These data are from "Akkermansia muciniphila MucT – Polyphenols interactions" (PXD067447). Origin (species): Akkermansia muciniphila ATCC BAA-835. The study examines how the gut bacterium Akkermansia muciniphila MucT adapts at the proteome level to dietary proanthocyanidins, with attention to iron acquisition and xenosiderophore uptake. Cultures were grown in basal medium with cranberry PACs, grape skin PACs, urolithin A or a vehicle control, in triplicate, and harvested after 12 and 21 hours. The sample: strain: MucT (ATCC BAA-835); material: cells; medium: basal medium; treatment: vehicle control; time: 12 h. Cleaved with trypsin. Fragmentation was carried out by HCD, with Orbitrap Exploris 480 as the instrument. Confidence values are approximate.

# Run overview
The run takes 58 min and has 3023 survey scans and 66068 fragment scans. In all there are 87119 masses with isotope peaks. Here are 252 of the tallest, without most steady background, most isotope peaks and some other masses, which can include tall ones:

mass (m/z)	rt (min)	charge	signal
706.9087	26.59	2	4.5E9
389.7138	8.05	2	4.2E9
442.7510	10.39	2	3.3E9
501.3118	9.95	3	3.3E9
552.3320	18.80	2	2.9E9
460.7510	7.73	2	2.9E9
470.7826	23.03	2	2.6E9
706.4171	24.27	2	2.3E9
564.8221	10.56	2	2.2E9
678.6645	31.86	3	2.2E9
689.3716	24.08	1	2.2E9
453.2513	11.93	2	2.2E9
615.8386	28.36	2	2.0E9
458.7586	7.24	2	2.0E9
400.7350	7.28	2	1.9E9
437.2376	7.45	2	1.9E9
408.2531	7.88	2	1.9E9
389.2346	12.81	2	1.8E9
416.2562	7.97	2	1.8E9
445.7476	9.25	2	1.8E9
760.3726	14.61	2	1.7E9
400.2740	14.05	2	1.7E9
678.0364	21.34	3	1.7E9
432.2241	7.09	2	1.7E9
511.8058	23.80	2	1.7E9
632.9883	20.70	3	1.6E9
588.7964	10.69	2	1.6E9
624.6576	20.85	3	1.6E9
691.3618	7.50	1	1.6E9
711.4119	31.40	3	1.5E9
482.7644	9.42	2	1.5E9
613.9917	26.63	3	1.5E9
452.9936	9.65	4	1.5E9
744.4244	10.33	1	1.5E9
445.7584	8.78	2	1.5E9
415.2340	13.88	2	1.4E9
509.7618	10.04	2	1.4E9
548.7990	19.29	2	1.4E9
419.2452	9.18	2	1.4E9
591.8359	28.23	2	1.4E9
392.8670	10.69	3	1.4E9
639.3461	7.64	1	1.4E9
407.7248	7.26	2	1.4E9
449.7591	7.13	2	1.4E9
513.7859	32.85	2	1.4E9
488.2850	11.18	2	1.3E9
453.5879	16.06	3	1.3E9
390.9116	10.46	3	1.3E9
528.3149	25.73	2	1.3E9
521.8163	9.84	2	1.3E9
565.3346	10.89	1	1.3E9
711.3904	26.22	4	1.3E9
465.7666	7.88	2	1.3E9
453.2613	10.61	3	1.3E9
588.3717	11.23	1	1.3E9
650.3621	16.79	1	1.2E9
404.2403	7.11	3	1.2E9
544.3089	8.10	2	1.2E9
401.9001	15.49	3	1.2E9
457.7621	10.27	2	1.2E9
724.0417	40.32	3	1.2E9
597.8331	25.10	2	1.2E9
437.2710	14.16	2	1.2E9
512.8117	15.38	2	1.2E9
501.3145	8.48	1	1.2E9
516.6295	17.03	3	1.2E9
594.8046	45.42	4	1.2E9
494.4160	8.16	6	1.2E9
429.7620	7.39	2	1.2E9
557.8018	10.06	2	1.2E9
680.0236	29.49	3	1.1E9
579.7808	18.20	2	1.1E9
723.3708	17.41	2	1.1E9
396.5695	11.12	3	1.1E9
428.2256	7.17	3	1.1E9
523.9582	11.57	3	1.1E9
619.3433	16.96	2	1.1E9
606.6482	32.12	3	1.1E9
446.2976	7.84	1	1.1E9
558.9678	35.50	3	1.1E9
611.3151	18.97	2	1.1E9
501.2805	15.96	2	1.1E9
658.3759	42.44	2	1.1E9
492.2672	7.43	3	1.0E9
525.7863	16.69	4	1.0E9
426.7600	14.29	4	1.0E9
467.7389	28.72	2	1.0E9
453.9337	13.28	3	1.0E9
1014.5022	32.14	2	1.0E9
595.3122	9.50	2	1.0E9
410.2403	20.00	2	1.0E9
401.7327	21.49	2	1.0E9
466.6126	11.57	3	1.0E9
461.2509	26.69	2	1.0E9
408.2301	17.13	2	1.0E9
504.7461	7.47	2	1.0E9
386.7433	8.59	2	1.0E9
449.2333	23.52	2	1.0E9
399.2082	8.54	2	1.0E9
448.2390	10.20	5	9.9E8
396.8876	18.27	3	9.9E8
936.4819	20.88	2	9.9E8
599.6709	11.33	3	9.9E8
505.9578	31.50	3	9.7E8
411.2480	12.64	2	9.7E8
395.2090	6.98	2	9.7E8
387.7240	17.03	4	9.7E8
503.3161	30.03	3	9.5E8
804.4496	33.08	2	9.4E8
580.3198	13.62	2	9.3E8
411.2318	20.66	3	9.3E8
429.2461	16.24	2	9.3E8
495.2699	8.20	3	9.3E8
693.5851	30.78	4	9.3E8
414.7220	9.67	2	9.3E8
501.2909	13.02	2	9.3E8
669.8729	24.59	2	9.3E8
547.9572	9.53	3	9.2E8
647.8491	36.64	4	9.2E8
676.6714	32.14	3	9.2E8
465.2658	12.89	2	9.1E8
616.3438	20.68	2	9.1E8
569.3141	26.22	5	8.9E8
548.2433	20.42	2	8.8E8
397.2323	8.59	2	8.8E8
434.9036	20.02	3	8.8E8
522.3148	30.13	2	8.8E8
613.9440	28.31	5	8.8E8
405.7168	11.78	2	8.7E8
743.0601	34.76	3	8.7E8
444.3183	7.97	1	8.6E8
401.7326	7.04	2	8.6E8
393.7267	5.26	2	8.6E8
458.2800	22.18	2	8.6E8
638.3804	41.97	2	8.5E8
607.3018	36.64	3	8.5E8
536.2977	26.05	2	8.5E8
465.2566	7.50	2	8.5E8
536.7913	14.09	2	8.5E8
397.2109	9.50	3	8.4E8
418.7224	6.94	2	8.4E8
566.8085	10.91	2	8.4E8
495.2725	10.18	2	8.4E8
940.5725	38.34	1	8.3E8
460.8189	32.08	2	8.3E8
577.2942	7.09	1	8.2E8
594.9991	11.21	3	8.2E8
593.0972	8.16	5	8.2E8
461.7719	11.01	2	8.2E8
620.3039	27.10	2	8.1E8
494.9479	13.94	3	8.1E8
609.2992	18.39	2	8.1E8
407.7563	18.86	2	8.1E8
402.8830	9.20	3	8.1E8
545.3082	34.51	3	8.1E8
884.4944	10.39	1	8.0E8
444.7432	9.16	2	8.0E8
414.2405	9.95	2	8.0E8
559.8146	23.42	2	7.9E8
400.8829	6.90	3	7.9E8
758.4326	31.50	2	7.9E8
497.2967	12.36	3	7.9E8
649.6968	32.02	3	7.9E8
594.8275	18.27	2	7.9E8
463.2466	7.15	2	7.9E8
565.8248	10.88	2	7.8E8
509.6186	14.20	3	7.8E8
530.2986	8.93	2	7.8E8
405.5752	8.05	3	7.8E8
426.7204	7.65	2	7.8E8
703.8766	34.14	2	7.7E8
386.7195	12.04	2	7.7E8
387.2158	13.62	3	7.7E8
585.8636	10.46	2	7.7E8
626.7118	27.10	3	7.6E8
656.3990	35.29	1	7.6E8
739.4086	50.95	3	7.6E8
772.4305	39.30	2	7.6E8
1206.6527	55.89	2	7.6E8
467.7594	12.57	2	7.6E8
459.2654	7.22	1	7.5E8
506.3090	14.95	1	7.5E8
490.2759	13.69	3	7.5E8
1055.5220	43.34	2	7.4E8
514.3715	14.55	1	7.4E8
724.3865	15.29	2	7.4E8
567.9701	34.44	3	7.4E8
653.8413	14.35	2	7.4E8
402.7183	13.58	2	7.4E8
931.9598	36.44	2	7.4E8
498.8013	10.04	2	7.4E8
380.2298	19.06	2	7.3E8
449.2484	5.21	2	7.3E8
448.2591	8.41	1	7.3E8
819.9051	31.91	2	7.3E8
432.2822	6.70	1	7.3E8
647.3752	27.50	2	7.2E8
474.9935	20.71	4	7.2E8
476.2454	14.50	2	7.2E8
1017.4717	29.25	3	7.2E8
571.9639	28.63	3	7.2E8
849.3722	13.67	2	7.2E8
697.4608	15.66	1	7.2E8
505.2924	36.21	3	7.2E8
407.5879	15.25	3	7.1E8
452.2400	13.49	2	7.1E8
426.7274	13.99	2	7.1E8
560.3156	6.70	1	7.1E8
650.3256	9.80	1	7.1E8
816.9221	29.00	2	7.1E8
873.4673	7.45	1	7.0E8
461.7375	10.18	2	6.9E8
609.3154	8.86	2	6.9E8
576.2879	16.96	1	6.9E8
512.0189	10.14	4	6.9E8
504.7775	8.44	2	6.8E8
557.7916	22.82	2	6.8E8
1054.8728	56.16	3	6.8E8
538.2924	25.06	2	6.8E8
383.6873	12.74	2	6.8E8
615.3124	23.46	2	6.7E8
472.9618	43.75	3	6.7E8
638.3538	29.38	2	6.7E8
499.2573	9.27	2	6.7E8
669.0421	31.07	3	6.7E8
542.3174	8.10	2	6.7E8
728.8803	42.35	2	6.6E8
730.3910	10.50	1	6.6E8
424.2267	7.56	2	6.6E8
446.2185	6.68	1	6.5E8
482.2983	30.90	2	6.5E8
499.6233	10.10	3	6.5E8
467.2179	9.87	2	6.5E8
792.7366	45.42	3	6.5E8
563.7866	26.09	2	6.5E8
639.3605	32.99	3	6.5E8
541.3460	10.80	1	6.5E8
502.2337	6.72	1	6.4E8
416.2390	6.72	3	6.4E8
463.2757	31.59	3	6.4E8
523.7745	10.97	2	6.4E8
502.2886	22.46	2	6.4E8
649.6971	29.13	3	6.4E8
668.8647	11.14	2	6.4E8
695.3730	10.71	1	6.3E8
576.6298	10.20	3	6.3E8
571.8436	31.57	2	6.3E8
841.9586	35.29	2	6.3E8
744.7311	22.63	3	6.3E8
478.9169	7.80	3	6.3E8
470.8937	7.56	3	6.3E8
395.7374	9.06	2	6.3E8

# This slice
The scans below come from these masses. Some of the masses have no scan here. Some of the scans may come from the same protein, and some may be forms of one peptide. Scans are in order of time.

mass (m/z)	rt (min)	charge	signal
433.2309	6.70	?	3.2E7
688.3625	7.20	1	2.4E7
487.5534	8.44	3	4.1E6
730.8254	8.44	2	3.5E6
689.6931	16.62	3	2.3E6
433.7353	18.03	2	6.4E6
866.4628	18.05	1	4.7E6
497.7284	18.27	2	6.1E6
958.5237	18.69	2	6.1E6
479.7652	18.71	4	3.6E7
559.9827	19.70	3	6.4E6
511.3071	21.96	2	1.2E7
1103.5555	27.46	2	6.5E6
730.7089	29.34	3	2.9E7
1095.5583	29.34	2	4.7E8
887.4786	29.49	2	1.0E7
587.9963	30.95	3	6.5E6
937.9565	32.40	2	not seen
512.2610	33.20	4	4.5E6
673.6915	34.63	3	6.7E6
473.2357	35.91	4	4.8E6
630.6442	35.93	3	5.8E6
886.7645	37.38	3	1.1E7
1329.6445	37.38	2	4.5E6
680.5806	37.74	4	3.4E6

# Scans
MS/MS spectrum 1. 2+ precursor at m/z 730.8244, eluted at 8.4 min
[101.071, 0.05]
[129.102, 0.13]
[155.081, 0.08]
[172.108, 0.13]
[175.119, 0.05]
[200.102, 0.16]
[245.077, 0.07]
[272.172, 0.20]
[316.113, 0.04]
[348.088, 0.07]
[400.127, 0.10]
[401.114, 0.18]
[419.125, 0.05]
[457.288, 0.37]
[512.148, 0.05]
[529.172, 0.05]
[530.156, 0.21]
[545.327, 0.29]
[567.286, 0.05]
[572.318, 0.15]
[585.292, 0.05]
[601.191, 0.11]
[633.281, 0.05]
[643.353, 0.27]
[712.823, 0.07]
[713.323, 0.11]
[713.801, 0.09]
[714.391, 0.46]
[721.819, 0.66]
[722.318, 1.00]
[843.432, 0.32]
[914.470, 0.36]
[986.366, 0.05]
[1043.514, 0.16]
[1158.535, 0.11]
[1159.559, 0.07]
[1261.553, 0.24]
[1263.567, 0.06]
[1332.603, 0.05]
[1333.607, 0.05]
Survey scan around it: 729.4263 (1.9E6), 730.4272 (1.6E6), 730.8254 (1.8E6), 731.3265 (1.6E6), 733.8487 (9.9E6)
Shortlist:
* QACDEAEAADGKPR	0.99
Protein: Methionine synthase (Amuc_1961, B2UNQ8)
Assignments: 101.071 a1, 172.108 a2, 175.119 y1, 200.102 b2, 245.077 internal DE, 272.172 y2, 316.113 internal DEA, 348.088 internal CDE, 400.127 b4-H2O, 401.114 b4-NH3, 419.125 internal ACDE, 457.288 y4, 529.172 b5-H2O, 530.156 b5-NH3, 572.318 y5, 601.191 b6-NH3, 643.353 y6, 714.391 y7, 721.819 parent-H2O²⁺, 722.318 parent-NH3²⁺, 843.432 y8, 914.470 y9, 1043.514 y10, 1158.535 y11, 1261.553 y12

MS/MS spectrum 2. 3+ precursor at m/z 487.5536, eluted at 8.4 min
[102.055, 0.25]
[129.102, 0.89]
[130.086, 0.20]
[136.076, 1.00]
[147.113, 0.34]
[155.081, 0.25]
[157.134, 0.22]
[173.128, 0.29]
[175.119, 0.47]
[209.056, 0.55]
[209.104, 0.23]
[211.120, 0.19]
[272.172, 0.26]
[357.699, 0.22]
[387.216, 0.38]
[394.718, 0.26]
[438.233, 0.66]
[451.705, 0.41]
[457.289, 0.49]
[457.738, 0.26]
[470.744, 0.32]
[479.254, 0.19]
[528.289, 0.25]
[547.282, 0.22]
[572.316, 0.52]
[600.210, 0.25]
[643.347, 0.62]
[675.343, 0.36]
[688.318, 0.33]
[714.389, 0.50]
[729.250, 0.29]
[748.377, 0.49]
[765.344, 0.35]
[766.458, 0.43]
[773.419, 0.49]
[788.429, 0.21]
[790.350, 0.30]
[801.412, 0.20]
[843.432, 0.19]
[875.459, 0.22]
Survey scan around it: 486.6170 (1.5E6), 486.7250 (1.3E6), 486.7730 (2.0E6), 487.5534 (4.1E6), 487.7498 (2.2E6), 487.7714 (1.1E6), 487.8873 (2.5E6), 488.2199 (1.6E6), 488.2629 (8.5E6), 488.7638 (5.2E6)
Same neutral mass as scan 1, in a different charge state and at about the same time. Shared peaks include scan 1's y1, y2, y4, y5, y6, y7 and y8.
Shortlist:
* QACDEAEAADGKPR	0.99
Protein: Methionine synthase (Amuc_1961, B2UNQ8)
Assignments: 102.055 Imm-E, 175.119 y1, 272.172 y2, 357.699 y7²⁺, 457.289 y4, 457.738 y9²⁺, 572.316 y5, 600.210 b6-H2O, 643.347 y6, 714.389 y7, 729.250 b7-H2O, 843.432 y8

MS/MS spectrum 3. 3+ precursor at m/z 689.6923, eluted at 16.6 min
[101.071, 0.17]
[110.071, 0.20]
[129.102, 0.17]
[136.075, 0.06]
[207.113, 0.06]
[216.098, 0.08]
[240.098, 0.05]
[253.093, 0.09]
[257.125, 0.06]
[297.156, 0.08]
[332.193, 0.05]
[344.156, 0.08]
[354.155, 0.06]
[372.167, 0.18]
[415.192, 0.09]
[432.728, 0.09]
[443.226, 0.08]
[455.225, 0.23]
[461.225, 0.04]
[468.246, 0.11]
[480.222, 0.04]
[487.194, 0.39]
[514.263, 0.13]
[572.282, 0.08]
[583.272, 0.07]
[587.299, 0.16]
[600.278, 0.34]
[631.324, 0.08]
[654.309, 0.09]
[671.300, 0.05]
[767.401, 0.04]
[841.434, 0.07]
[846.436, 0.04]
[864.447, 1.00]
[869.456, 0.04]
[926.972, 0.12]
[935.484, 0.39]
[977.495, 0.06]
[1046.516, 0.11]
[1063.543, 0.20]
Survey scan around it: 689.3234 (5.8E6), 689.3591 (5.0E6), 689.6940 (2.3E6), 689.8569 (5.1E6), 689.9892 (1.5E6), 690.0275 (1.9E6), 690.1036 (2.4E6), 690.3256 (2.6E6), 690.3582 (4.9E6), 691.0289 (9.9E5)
Shortlist:
* LTDYAEKLAAEKTGDGKEK	0.60
Protein: Methionine synthase (Amuc_1961, B2UNQ8), if the peptide is right
Assignments: 129.102 y1-H2O, 136.075 Imm-Y, 869.456 y16²⁺, 926.972 y17²⁺, 977.495 y18²⁺
Likely co-fragmented peptide: VSQQAPLADGTYK (2+), giving 443.226 b4, 468.246 y4, 514.263 b5, 583.272 y5, 654.309 y6, 864.447 y8, 935.484 y9, 1063.543 y10

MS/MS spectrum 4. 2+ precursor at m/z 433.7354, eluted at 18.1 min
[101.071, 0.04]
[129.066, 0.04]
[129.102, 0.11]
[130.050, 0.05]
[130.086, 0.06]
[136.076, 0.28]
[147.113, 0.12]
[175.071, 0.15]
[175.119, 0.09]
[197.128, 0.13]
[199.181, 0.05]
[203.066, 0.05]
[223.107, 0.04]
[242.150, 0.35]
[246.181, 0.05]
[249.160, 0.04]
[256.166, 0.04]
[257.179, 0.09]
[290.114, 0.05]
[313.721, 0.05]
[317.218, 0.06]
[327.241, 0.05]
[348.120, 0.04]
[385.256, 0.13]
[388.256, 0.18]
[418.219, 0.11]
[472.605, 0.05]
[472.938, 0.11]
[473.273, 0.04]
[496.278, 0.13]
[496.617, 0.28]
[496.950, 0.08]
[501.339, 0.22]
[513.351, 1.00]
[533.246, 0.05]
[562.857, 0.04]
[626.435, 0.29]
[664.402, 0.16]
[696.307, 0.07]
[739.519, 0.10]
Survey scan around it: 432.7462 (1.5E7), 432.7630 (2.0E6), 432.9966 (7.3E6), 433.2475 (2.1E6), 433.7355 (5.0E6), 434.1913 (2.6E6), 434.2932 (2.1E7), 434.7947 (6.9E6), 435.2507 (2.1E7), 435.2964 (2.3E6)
Shortlist:
* DSYIAAVK	0.99
Protein: Methionine synthase (Amuc_1961, B2UNQ8)
Assignments: 129.102 y1-H2O, 130.086 y1-NH3, 136.076 Imm-Y, 147.113 y1, 175.071 a2, 203.066 b2, 242.150 internal AAV, 246.181 y2, 256.166 internal IAA, 317.218 y3, 348.120 b3-H2O, 388.256 y4, 501.339 y5, 664.402 y6

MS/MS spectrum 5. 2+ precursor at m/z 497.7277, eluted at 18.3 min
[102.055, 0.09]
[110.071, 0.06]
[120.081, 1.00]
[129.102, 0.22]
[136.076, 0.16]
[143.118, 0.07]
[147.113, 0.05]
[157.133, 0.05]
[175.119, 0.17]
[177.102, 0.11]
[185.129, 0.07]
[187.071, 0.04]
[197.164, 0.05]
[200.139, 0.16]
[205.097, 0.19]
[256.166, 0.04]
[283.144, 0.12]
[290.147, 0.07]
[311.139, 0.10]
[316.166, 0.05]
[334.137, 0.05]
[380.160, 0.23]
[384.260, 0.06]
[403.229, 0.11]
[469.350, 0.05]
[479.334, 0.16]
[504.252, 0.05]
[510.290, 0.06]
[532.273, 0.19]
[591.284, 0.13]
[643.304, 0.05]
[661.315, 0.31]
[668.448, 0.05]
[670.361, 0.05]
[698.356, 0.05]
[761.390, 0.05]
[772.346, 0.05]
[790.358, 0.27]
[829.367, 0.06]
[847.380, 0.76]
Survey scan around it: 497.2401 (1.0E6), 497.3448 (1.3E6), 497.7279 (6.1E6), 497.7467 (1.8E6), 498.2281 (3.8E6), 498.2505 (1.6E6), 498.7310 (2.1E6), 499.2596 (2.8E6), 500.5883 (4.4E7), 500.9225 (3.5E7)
Shortlist:
* FGEEELDR	0.99
Protein: Glycosyltransferase (Amuc_0944, B2UQP1)
Assignments: 102.055 Imm-E, 120.081 Imm-F, 175.119 y1, 177.102 a2, 187.071 internal GE, 205.097 b2, 290.147 y2, 334.137 b3, 403.229 y3, 532.273 y4, 643.304 y5-H2O, 661.315 y5, 772.346 y6-H2O, 790.358 y6, 829.367 y7-H2O, 847.380 y7

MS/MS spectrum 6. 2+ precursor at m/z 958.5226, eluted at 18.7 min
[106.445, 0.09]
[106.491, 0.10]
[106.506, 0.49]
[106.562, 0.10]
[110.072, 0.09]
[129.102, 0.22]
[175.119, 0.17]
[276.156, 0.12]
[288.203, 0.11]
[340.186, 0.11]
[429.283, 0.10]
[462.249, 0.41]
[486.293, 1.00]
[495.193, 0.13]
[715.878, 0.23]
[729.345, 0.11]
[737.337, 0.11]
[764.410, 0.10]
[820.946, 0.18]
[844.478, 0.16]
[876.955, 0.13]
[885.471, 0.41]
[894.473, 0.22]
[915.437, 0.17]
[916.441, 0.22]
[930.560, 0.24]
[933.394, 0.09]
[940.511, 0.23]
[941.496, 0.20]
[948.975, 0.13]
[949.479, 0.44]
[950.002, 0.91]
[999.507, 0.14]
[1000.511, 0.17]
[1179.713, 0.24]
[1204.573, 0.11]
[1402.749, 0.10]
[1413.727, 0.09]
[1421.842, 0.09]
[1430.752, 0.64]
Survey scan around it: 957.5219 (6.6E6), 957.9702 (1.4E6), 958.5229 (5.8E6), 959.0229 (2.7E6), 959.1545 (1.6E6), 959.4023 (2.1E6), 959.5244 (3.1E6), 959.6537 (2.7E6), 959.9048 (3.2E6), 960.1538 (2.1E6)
Shortlist:
* NNHENKPVRDLLPLEK	0.99
Protein: Methionine synthase (Amuc_1961, B2UNQ8)
Assignments: 110.072 Imm-H, 129.102 y1-H2O, 276.156 y2, 340.186 internal PLE, 486.293 y4, 495.193 b4, 715.878 b12²⁺, 737.337 b6, 764.410 b13²⁺, 820.946 b14²⁺, 844.478 y14²⁺, 876.955 b15-NH3²⁺, 885.471 b15²⁺, 915.437 b8-H2O, 950.002 parent-NH3²⁺, 1179.713 y10, 1204.573 b10, 1402.749 a12, 1413.727 b12-NH3, 1421.842 y12, 1430.752 b12

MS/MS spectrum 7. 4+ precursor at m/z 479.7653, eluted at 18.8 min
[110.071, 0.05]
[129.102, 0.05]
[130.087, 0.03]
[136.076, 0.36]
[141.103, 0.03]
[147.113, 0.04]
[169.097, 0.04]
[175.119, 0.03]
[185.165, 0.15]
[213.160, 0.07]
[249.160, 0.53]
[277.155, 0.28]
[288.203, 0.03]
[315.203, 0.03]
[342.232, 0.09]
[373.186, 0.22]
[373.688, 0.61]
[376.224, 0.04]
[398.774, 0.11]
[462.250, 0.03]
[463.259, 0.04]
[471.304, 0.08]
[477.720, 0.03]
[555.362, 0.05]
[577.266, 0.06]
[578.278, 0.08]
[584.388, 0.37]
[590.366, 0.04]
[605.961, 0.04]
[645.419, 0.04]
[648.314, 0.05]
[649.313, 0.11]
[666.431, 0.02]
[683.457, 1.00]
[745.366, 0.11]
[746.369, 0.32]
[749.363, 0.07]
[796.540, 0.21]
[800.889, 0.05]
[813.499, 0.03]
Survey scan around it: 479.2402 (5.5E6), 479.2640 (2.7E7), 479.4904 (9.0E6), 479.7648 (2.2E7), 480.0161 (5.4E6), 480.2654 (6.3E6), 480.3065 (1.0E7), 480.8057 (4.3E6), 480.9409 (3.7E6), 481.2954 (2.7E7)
Shortlist:
* NNHENKPVRDLLPLEK	0.60
Protein: Methionine synthase (Amuc_1961, B2UNQ8), if the peptide is right
Assignments: 110.071 Imm-H, 129.102 y1-H2O, 130.087 y1-NH3, 147.113 y1, 590.366 y10²⁺

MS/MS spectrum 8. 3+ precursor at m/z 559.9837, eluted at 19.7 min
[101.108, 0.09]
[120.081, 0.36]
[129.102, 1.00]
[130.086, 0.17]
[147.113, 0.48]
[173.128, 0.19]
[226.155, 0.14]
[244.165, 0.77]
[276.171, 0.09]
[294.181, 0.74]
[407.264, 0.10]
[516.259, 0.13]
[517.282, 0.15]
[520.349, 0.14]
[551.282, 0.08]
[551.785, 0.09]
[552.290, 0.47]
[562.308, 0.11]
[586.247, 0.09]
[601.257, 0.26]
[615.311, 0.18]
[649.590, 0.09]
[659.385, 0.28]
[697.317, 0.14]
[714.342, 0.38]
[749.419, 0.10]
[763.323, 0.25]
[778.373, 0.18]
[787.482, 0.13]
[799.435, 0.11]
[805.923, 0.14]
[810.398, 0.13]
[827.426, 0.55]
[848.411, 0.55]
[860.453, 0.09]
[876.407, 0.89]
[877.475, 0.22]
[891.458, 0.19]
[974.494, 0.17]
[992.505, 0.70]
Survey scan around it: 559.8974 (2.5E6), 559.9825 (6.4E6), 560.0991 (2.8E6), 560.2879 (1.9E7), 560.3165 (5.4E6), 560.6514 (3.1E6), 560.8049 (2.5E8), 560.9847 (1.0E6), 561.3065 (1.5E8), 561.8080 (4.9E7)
Shortlist:
* TERLDYLKDQLRK	0.90
Protein: Methionine synthase (Amuc_1961, B2UNQ8)
Assignments: 101.108 Imm-K, 129.102 y1-H2O, 130.086 y1-NH3, 147.113 y1, 615.311 b5, 659.385 y5, 778.373 b6, 787.482 y6, 891.458 b7
Likely co-fragmented peptide: KDQNDLIFK (2+), giving 294.181 y2, 407.264 y3, 520.349 y4, 601.257 b5, 714.342 b6, 749.419 y6, 827.426 b7, 877.475 y7, 974.494 b8, 992.505 y8

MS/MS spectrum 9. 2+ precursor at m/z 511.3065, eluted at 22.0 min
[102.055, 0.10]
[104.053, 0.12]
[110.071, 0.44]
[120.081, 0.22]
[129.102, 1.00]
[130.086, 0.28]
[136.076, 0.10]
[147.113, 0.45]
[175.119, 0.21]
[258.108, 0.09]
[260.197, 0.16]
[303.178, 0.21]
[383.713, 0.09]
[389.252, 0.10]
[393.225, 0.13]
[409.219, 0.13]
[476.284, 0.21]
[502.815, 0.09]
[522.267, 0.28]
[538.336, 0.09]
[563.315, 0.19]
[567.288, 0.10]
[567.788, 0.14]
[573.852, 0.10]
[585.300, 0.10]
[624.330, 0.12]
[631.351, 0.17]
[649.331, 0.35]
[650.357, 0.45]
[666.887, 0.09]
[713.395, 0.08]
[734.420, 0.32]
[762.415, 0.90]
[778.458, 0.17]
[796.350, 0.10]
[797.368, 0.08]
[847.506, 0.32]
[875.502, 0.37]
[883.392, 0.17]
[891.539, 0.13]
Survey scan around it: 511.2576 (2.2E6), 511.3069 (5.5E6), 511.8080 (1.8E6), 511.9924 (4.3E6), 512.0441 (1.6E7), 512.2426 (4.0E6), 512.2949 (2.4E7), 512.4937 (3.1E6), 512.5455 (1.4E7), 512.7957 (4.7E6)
Shortlist:
* RLEYSLIK	0.90
Protein: Methionine synthase (Amuc_1961, B2UNQ8)
Assignments: 102.055 Imm-E, 129.102 y1-H2O, 130.086 y1-NH3, 136.076 Imm-Y, 147.113 y1, 260.197 y2, 649.331 b5, 734.420 a6, 762.415 b6, 847.506 a7, 875.502 b7

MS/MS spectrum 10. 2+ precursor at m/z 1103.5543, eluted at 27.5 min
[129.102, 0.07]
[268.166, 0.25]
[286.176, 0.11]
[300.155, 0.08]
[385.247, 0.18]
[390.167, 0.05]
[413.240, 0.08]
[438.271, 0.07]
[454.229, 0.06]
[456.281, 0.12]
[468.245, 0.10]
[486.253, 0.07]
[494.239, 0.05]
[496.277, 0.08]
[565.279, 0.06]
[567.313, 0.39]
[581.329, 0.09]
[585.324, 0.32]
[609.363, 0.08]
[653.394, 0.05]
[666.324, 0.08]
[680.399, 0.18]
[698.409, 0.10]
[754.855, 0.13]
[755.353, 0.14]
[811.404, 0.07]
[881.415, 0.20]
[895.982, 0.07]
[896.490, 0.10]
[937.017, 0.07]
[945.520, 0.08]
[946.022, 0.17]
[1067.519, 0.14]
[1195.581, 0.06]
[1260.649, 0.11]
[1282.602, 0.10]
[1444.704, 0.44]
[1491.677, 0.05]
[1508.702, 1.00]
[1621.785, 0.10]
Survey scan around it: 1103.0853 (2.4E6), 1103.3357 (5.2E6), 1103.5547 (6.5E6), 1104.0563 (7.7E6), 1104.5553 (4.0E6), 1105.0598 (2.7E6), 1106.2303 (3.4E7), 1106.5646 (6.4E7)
Shortlist:
* ATIVAELPESQSVSQTATM[Oxidation]AR	0.99
Protein: Ice-binding protein C-terminal domain-containing protein (Amuc_0789, B2UQ88)
Assignments: 268.166 b3-H2O, 286.176 b3, 300.155 internal VAE, 385.247 b4, 413.240 internal IVAE, 438.271 b5-H2O, 456.281 b5, 494.239 y4, 565.279 y5, 567.313 b6-H2O, 585.324 b6, 666.324 y6, 680.399 b7-H2O, 698.409 b7, 754.855 y14²⁺, 755.353 y14²⁺+i, 811.404 y15²⁺, 881.415 y8, 1067.519 y10, 1195.581 y11, 1282.602 y12, 1444.704 y14-CH4SO, 1491.677 y14-NH3, 1508.702 y14, 1621.785 y15

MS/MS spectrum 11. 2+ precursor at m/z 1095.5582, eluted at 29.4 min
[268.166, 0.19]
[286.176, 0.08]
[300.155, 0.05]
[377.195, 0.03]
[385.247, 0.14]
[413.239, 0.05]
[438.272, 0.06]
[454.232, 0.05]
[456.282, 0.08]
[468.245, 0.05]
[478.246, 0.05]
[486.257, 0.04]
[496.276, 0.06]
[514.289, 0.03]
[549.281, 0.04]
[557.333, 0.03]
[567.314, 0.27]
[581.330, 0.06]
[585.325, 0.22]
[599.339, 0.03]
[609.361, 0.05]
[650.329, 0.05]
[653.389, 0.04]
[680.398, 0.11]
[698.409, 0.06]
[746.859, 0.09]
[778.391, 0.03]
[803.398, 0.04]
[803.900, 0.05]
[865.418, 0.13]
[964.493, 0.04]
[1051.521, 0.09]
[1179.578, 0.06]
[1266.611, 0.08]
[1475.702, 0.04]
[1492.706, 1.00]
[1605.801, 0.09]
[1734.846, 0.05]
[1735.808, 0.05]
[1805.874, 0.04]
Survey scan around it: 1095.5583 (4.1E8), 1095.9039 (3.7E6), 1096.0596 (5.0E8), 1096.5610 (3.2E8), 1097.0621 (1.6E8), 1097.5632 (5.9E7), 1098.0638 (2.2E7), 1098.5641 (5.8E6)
Against scan 10, this peptide measures about 15.99 Da lighter. The peaks in common include that scan's b3, b4, b5, b6 and b7. Moved by the same mass: that scan's y4 to 478.246, y5 to 549.281, y6 to 650.329, y8 to 865.418, y10 to 1051.521.
Shortlist:
* ATIVAELPESQSVSQTATMAR	0.99
Protein: Ice-binding protein C-terminal domain-containing protein (Amuc_0789, B2UQ88)
Assignments: 268.166 b3-H2O, 286.176 b3, 300.155 internal VAE, 377.195 y3, 385.247 b4, 413.239 internal IVAE, 438.272 b5-H2O, 456.282 b5, 478.246 y4, 549.281 y5, 557.333 a6, 567.314 b6-H2O, 585.325 b6, 650.329 y6, 680.398 b7-H2O, 698.409 b7, 746.859 y14²⁺, 778.391 y7, 803.398 y15²⁺, 803.900 y15²⁺+i, 865.418 y8, 964.493 y9, 1051.521 y10, 1179.578 y11, 1266.611 y12, 1492.706 y14, 1605.801 y15, 1734.846 y16, 1805.874 y17

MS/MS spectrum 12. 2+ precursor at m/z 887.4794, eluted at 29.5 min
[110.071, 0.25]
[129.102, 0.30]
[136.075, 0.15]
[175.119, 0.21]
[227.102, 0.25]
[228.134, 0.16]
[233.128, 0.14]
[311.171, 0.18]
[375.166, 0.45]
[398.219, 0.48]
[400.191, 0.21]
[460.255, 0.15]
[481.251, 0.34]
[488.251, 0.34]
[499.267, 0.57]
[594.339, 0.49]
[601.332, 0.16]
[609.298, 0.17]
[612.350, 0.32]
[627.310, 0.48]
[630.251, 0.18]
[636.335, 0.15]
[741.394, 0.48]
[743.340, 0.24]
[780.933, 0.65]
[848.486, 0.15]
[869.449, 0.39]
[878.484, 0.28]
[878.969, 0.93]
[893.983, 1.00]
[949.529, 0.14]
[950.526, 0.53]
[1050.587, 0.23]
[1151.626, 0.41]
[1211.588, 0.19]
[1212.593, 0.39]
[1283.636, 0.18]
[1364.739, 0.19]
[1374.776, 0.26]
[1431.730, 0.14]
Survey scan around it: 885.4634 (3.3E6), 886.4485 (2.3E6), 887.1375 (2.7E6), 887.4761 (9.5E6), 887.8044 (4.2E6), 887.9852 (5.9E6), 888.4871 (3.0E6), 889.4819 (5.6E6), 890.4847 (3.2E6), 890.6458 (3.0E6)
Shortlist:
* NREPVFITVGSLSAQR	0.50
* VRGIPMAMINARMSAR	0.15
Protein: Glycosyltransferase (Amuc_0944, B2UQP1), if the peptide is right
Assignments, assuming the first: 175.119 y1, 400.191 b3, 878.484 parent-H2O²⁺, 878.969 parent-NH3²⁺, 1374.776 y13

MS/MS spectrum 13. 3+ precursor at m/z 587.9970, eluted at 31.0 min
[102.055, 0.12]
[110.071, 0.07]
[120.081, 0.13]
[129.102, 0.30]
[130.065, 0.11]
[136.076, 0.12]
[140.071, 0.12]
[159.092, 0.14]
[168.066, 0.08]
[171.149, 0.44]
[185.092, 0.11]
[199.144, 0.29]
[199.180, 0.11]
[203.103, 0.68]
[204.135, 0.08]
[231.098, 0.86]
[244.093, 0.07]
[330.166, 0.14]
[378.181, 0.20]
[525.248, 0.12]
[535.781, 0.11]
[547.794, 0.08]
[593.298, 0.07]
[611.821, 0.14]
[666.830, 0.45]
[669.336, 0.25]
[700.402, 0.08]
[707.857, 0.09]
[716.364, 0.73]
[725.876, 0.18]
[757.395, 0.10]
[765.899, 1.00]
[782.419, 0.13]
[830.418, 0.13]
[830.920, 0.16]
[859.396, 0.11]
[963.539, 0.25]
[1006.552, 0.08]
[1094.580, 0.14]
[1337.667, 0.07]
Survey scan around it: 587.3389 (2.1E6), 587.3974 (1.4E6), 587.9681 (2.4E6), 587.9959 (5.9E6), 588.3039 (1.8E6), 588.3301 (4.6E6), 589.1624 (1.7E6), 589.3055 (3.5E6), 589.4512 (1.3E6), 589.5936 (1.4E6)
Shortlist:
* VVILDGAMGTNIQKFR	0.90
Protein: Methionine synthase (Amuc_1961, B2UNQ8)
Assignments: 120.081 Imm-F, 171.149 a2, 199.144 b2, 244.093 internal DGA, 547.794 y9²⁺, 611.821 y11²⁺, 669.336 y12²⁺, 725.876 y13²⁺, 782.419 y14²⁺, 963.539 y8, 1094.580 y9, 1337.667 y12

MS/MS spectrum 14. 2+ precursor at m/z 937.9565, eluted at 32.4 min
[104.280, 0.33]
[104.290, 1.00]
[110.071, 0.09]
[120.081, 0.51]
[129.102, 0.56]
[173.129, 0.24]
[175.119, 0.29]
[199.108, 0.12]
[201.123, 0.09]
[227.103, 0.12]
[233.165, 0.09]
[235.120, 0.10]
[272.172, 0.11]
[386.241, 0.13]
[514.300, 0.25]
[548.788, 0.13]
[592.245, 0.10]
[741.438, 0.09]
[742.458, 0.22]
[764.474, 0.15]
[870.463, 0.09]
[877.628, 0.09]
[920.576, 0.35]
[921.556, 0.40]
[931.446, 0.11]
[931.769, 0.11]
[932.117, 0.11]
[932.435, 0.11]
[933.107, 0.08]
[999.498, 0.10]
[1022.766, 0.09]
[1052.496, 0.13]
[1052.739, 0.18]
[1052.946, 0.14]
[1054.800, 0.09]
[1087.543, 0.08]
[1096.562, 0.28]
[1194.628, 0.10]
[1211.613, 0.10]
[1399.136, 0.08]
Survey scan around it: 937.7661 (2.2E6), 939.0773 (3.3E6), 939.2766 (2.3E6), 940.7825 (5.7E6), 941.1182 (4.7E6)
Shortlist: none found

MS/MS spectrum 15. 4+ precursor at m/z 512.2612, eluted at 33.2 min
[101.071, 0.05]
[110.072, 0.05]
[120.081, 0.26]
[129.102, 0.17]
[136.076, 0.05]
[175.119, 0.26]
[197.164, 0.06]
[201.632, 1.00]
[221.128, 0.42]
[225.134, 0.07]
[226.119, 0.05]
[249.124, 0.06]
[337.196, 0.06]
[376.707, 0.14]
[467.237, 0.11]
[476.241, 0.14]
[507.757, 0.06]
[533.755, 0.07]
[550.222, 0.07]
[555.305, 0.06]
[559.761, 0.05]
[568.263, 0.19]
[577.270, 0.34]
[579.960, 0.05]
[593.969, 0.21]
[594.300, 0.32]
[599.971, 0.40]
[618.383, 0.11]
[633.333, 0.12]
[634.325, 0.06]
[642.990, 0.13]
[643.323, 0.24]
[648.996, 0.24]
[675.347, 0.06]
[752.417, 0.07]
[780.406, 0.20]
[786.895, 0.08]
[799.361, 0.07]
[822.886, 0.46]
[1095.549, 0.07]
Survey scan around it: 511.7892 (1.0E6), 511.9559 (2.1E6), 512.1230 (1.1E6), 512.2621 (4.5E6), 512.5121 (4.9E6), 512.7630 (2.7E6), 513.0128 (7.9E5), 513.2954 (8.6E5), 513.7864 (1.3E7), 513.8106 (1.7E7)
Shortlist:
* TFLRDFLSDYDRDARR	0.99
Protein: Glycosyltransferase (Amuc_0944, B2UQP1)
Assignments: 120.081 Imm-F, 136.076 Imm-Y, 175.119 y1, 201.632 y3²⁺, 221.128 a2, 225.134 y5³⁺, 249.124 b2, 337.196 y5²⁺, 467.237 y7-H2O²⁺, 476.241 y7²⁺, 507.757 parent-H2O⁴⁺, 533.755 y8²⁺, 550.222 internal DYDR, 568.263 y9-H2O²⁺, 577.270 y9²⁺, 599.971 y14³⁺, 633.333 b5, 648.996 y15³⁺, 780.406 b6, 822.886 b13²⁺, 1095.549 b9

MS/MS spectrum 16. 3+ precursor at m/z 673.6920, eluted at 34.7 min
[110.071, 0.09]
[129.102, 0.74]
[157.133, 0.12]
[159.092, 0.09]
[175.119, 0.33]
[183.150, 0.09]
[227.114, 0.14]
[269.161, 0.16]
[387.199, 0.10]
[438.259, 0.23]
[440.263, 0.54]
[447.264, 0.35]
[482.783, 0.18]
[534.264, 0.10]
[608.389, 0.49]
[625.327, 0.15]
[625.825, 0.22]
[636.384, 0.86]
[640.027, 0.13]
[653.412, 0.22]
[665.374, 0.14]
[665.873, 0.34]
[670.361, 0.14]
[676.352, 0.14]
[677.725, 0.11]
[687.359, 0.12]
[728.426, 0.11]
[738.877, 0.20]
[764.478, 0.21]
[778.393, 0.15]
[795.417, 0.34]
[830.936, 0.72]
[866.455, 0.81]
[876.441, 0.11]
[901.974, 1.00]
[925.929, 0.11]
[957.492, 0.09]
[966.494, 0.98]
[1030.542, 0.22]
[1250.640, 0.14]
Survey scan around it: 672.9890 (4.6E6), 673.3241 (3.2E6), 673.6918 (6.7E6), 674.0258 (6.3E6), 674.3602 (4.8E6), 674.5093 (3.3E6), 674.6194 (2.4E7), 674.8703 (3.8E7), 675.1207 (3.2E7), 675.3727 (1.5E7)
Shortlist:
* QAVAWLTPYIEADSKGAAK	0.60
Protein: Methionine synthase (Amuc_1961, B2UNQ8), if the peptide is right
Assignments: 129.102 y1-H2O, 159.092 Imm-W, 625.327 y12²⁺, 625.825 y12²⁺+i, 676.352 y7, 876.441 y9, 901.974 y17-NH3²⁺, 1030.542 b9
Likely co-fragmented peptide: SRPVPVKEAAALYRLHELMFPDR (4+), giving 175.119 y1, 387.199 y3, 440.263 b4, 534.264 y4, 636.384 b6, 764.478 b7, 778.393 y6

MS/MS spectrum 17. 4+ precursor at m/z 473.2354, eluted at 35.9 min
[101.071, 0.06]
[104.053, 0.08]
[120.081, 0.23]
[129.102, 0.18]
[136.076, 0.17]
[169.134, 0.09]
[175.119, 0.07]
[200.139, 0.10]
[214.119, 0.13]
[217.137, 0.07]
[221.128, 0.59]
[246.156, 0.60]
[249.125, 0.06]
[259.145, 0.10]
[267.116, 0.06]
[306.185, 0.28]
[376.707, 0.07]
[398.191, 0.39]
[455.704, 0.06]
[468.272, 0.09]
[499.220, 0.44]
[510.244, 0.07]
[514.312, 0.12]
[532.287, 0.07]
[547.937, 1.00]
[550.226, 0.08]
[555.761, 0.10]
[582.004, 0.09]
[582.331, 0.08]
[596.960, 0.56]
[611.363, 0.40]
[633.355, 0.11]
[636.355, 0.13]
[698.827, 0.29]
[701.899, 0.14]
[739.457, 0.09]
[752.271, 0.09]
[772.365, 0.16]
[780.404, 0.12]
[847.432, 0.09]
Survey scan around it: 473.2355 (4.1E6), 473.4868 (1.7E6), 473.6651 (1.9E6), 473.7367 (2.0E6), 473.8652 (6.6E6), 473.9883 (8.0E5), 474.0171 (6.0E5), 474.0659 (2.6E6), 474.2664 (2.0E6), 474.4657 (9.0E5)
Relative to scan 15, this peptide measures about 156.10 Da lighter. Recurring here: scan 15's b2, b6 and y1. Shifted by that mass, divided by the ion's charge: that scan's y5²⁺ to 259.145 (y4²⁺ here), y7²⁺ to 398.191 (y6²⁺ here), y8²⁺ to 455.704 (y7²⁺ here), y9²⁺ to 499.220 (y8²⁺ here), y14³⁺ to 547.937 (y13³⁺ here).
Shortlist:
* TFLRDFLSDYDRDAR	0.99
Protein: Glycosyltransferase (Amuc_0944, B2UQP1)
Assignments: 120.081 Imm-F, 136.076 Imm-Y, 175.119 y1, 221.128 a2, 246.156 y2, 249.125 b2, 259.145 y4²⁺, 398.191 y6²⁺, 455.704 y7²⁺, 499.220 y8²⁺, 510.244 y12³⁺, 532.287 internal FLRD, 547.937 y13³⁺, 550.226 internal DYDR, 555.761 y9²⁺, 596.960 y14³⁺, 780.404 b6

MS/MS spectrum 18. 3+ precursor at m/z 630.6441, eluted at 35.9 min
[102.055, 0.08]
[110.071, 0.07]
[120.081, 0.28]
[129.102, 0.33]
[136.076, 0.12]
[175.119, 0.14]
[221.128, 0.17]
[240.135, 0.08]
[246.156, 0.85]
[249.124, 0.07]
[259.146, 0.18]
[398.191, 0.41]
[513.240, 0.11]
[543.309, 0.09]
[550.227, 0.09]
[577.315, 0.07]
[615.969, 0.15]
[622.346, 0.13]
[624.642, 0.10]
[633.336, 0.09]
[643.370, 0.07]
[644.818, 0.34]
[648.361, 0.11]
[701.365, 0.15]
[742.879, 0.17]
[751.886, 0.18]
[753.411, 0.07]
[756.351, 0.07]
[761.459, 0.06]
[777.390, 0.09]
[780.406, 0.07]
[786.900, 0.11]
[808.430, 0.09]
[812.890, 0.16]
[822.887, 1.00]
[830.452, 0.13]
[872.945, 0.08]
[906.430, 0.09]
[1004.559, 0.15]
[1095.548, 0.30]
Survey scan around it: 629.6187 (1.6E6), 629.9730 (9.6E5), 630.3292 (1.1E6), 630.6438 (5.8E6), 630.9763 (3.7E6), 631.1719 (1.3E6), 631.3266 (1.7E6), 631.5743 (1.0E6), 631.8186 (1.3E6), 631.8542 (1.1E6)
Same neutral mass as scan 17, in a different charge state and at about the same time. Shared peaks include scan 17's b2, b6, y1, y2, y4²⁺ and y6²⁺.
Shortlist:
* TFLRDFLSDYDRDAR	0.99
Protein: Glycosyltransferase (Amuc_0944, B2UQP1)
Assignments: 120.081 Imm-F, 136.076 Imm-Y, 175.119 y1, 221.128 a2, 246.156 y2, 249.124 b2, 259.146 y4²⁺, 398.191 y6²⁺, 550.227 internal DYDR, 624.642 parent-H2O³⁺, 633.336 b5, 756.351 y12-NH3²⁺, 780.406 b6, 812.890 y13-NH3²⁺, 822.887 b13²⁺, 1095.548 b9
Likely co-fragmented peptide: RPGSDLRYDLDITLEEAAKGCAK (4+), giving 513.240 b5, 577.315 y6, 777.390 y8, 906.430 y9

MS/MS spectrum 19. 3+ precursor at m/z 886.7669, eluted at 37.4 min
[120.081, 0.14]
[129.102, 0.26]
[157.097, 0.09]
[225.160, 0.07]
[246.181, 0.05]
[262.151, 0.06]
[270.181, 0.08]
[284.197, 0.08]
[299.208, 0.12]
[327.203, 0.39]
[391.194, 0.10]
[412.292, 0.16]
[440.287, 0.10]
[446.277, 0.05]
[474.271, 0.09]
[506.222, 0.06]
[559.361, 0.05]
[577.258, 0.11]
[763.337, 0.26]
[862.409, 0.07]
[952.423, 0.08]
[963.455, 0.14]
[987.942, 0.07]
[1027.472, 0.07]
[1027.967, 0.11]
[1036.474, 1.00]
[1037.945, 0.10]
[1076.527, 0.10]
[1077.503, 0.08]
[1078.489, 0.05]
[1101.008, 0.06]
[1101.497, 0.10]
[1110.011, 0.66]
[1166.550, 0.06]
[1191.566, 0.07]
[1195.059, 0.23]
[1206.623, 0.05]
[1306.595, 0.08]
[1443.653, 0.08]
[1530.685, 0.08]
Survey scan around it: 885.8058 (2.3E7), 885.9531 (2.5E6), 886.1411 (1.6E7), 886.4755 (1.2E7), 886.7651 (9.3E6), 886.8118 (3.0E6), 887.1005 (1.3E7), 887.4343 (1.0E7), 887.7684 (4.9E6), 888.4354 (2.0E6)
Shortlist:
* GVIGIFPANSTASHDDITVWADESR	0.99
Protein: Methionine synthase (Amuc_1961, B2UNQ8)
Assignments: 120.081 Imm-F, 129.102 a2, 157.097 b2, 262.151 y2, 270.181 b3, 284.197 internal IGI, 299.208 a4, 327.203 b4, 391.194 y3, 412.292 a5, 440.287 b5, 506.222 y4, 577.258 y5, 763.337 y6, 862.409 y7, 952.423 y17²⁺, 963.455 y8, 987.942 y18²⁺, 1027.472 y19-H2O²⁺, 1027.967 y19-NH3²⁺, 1036.474 y19²⁺, 1101.008 y20-H2O²⁺, 1101.497 y20-NH3²⁺, 1110.011 y20²⁺, 1166.550 y21²⁺, 1191.566 y10, 1195.059 y22²⁺, 1306.595 y11, 1443.653 y12, 1530.685 y13

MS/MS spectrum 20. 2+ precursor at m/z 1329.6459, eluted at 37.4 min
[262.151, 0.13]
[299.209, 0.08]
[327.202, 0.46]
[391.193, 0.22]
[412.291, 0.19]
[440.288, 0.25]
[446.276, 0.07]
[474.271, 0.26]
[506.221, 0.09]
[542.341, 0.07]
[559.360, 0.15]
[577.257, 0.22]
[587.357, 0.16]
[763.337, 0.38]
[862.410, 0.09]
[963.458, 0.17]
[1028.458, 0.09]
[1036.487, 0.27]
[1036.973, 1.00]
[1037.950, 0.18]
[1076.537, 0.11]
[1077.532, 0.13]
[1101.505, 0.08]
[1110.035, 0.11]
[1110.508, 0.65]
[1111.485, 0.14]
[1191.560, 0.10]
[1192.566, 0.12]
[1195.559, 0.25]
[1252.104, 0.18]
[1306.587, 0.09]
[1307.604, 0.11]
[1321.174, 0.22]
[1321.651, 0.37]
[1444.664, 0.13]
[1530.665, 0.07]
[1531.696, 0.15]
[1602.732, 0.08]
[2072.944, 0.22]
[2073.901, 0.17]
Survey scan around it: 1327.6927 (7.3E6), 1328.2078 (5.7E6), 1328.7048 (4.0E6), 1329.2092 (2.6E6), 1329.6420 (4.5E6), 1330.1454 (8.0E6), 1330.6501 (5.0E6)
The same neutral mass as scan 19, at another charge and at about the same time. Recurring here: scan 19's y4, y5, y6, y7, y8, y10, y11 and y13.
Shortlist:
* GVIGIFPANSTASHDDITVWADESR	0.99
Protein: Methionine synthase (Amuc_1961, B2UNQ8)
Assignments: 262.151 y2, 299.209 a4, 327.202 b4, 391.193 y3, 412.291 a5, 440.288 b5, 506.221 y4, 559.360 a6, 577.257 y5, 587.357 b6, 763.337 y6, 862.410 y7, 963.458 y8, 1076.537 y9, 1077.532 y9+i, 1101.505 y20-NH3²⁺, 1191.560 y10, 1192.566 y10+i, 1306.587 y11, 1530.665 y13

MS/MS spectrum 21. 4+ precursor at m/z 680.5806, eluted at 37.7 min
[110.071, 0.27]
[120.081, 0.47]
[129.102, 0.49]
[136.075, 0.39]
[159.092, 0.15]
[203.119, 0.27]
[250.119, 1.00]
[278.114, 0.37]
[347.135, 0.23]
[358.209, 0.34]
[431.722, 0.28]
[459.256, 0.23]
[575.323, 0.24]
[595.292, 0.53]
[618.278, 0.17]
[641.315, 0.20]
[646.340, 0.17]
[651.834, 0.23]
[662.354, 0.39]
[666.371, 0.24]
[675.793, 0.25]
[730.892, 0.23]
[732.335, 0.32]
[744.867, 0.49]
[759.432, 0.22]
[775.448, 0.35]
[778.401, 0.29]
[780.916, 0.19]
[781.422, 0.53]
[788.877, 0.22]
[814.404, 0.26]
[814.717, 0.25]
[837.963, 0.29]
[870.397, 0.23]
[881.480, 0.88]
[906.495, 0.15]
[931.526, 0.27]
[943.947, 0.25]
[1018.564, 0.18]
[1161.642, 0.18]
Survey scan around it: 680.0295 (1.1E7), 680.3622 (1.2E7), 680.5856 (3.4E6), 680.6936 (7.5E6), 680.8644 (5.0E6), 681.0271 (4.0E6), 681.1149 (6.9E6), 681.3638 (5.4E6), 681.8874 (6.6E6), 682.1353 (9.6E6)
Shortlist:
* AFERHPGFDDKDPDWFLEELGAK	0.60
Protein: Uncharacterized protein (Amuc_1073, B2UR14), if the peptide is right
Assignments: 110.071 Imm-H, 120.081 Imm-F, 129.102 y1-H2O, 159.092 Imm-W, 595.292 y10-H2O²⁺, 641.315 b5, 646.340 y6, 759.432 y7, 906.495 y8
Likely co-fragmented peptide: AHYAVHVPGGEAIGELTSGVLSPSLMK (4+), giving 575.323 y5, 662.354 y6, 778.401 b7, 931.526 y9, 1018.564 y10

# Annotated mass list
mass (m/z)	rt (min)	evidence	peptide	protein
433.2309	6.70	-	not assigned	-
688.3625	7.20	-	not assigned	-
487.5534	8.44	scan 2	QACDEAEAADGKPR	Methionine synthase (B2UNQ8)
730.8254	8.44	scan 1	QACDEAEAADGKPR	Methionine synthase (B2UNQ8)
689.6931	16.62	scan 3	LTDYAEKLAAEKTGDGKEK (uncertain)	Methionine synthase (B2UNQ8), if the peptide is right
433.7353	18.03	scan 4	DSYIAAVK	Methionine synthase (B2UNQ8)
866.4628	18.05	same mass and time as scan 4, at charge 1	DSYIAAVK	Methionine synthase (B2UNQ8)
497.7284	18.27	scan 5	FGEEELDR	Glycosyltransferase (B2UQP1)
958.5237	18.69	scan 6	NNHENKPVRDLLPLEK	Methionine synthase (B2UNQ8)
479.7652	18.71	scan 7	NNHENKPVRDLLPLEK (uncertain)	Methionine synthase (B2UNQ8), if the peptide is right
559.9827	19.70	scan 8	TERLDYLKDQLRK	Methionine synthase (B2UNQ8)
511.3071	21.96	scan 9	RLEYSLIK	Methionine synthase (B2UNQ8)
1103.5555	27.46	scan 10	ATIVAELPESQSVSQTATM[Oxidation]AR	Ice-binding protein C-terminal domain-containing protein (B2UQ88)
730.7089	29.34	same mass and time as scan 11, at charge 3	ATIVAELPESQSVSQTATMAR	Ice-binding protein C-terminal domain-containing protein (B2UQ88)
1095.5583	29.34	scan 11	ATIVAELPESQSVSQTATMAR	Ice-binding protein C-terminal domain-containing protein (B2UQ88)
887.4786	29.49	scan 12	NREPVFITVGSLSAQR (uncertain)	Glycosyltransferase (B2UQP1), if the peptide is right
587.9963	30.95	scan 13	VVILDGAMGTNIQKFR	Methionine synthase (B2UNQ8)
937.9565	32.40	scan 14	not assigned	-
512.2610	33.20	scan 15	TFLRDFLSDYDRDARR	Glycosyltransferase (B2UQP1)
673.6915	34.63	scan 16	QAVAWLTPYIEADSKGAAK (uncertain)	Methionine synthase (B2UNQ8), if the peptide is right
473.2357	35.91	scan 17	TFLRDFLSDYDRDAR	Glycosyltransferase (B2UQP1)
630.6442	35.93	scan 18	TFLRDFLSDYDRDAR	Glycosyltransferase (B2UQP1)
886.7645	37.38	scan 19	GVIGIFPANSTASHDDITVWADESR	Methionine synthase (B2UNQ8)
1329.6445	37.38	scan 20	GVIGIFPANSTASHDDITVWADESR	Methionine synthase (B2UNQ8)
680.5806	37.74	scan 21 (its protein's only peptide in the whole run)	AFERHPGFDDKDPDWFLEELGAK (uncertain)	Uncharacterized protein (B2UR14), if the peptide is right (rests on one peptide)

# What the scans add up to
- Scans 1, 2, 4, 6, 8, 9, 13, 19 and 20: 7 peptides of Methionine synthase (Amuc_1961, B2UNQ8). These scans cover residues 7-19, 21-36, 145-158, 697-704, 911-918, 926-941 and 1053-1077 of its 1253 residues. Scans 3, 7 and 16 may belong here too.
- Scans 5, 15, 17 and 18: 3 peptides of Glycosyltransferase (Amuc_0944, B2UQP1). These scans cover residues 27-42 and 172-179 of its 399 residues. Scan 12 may belong here too.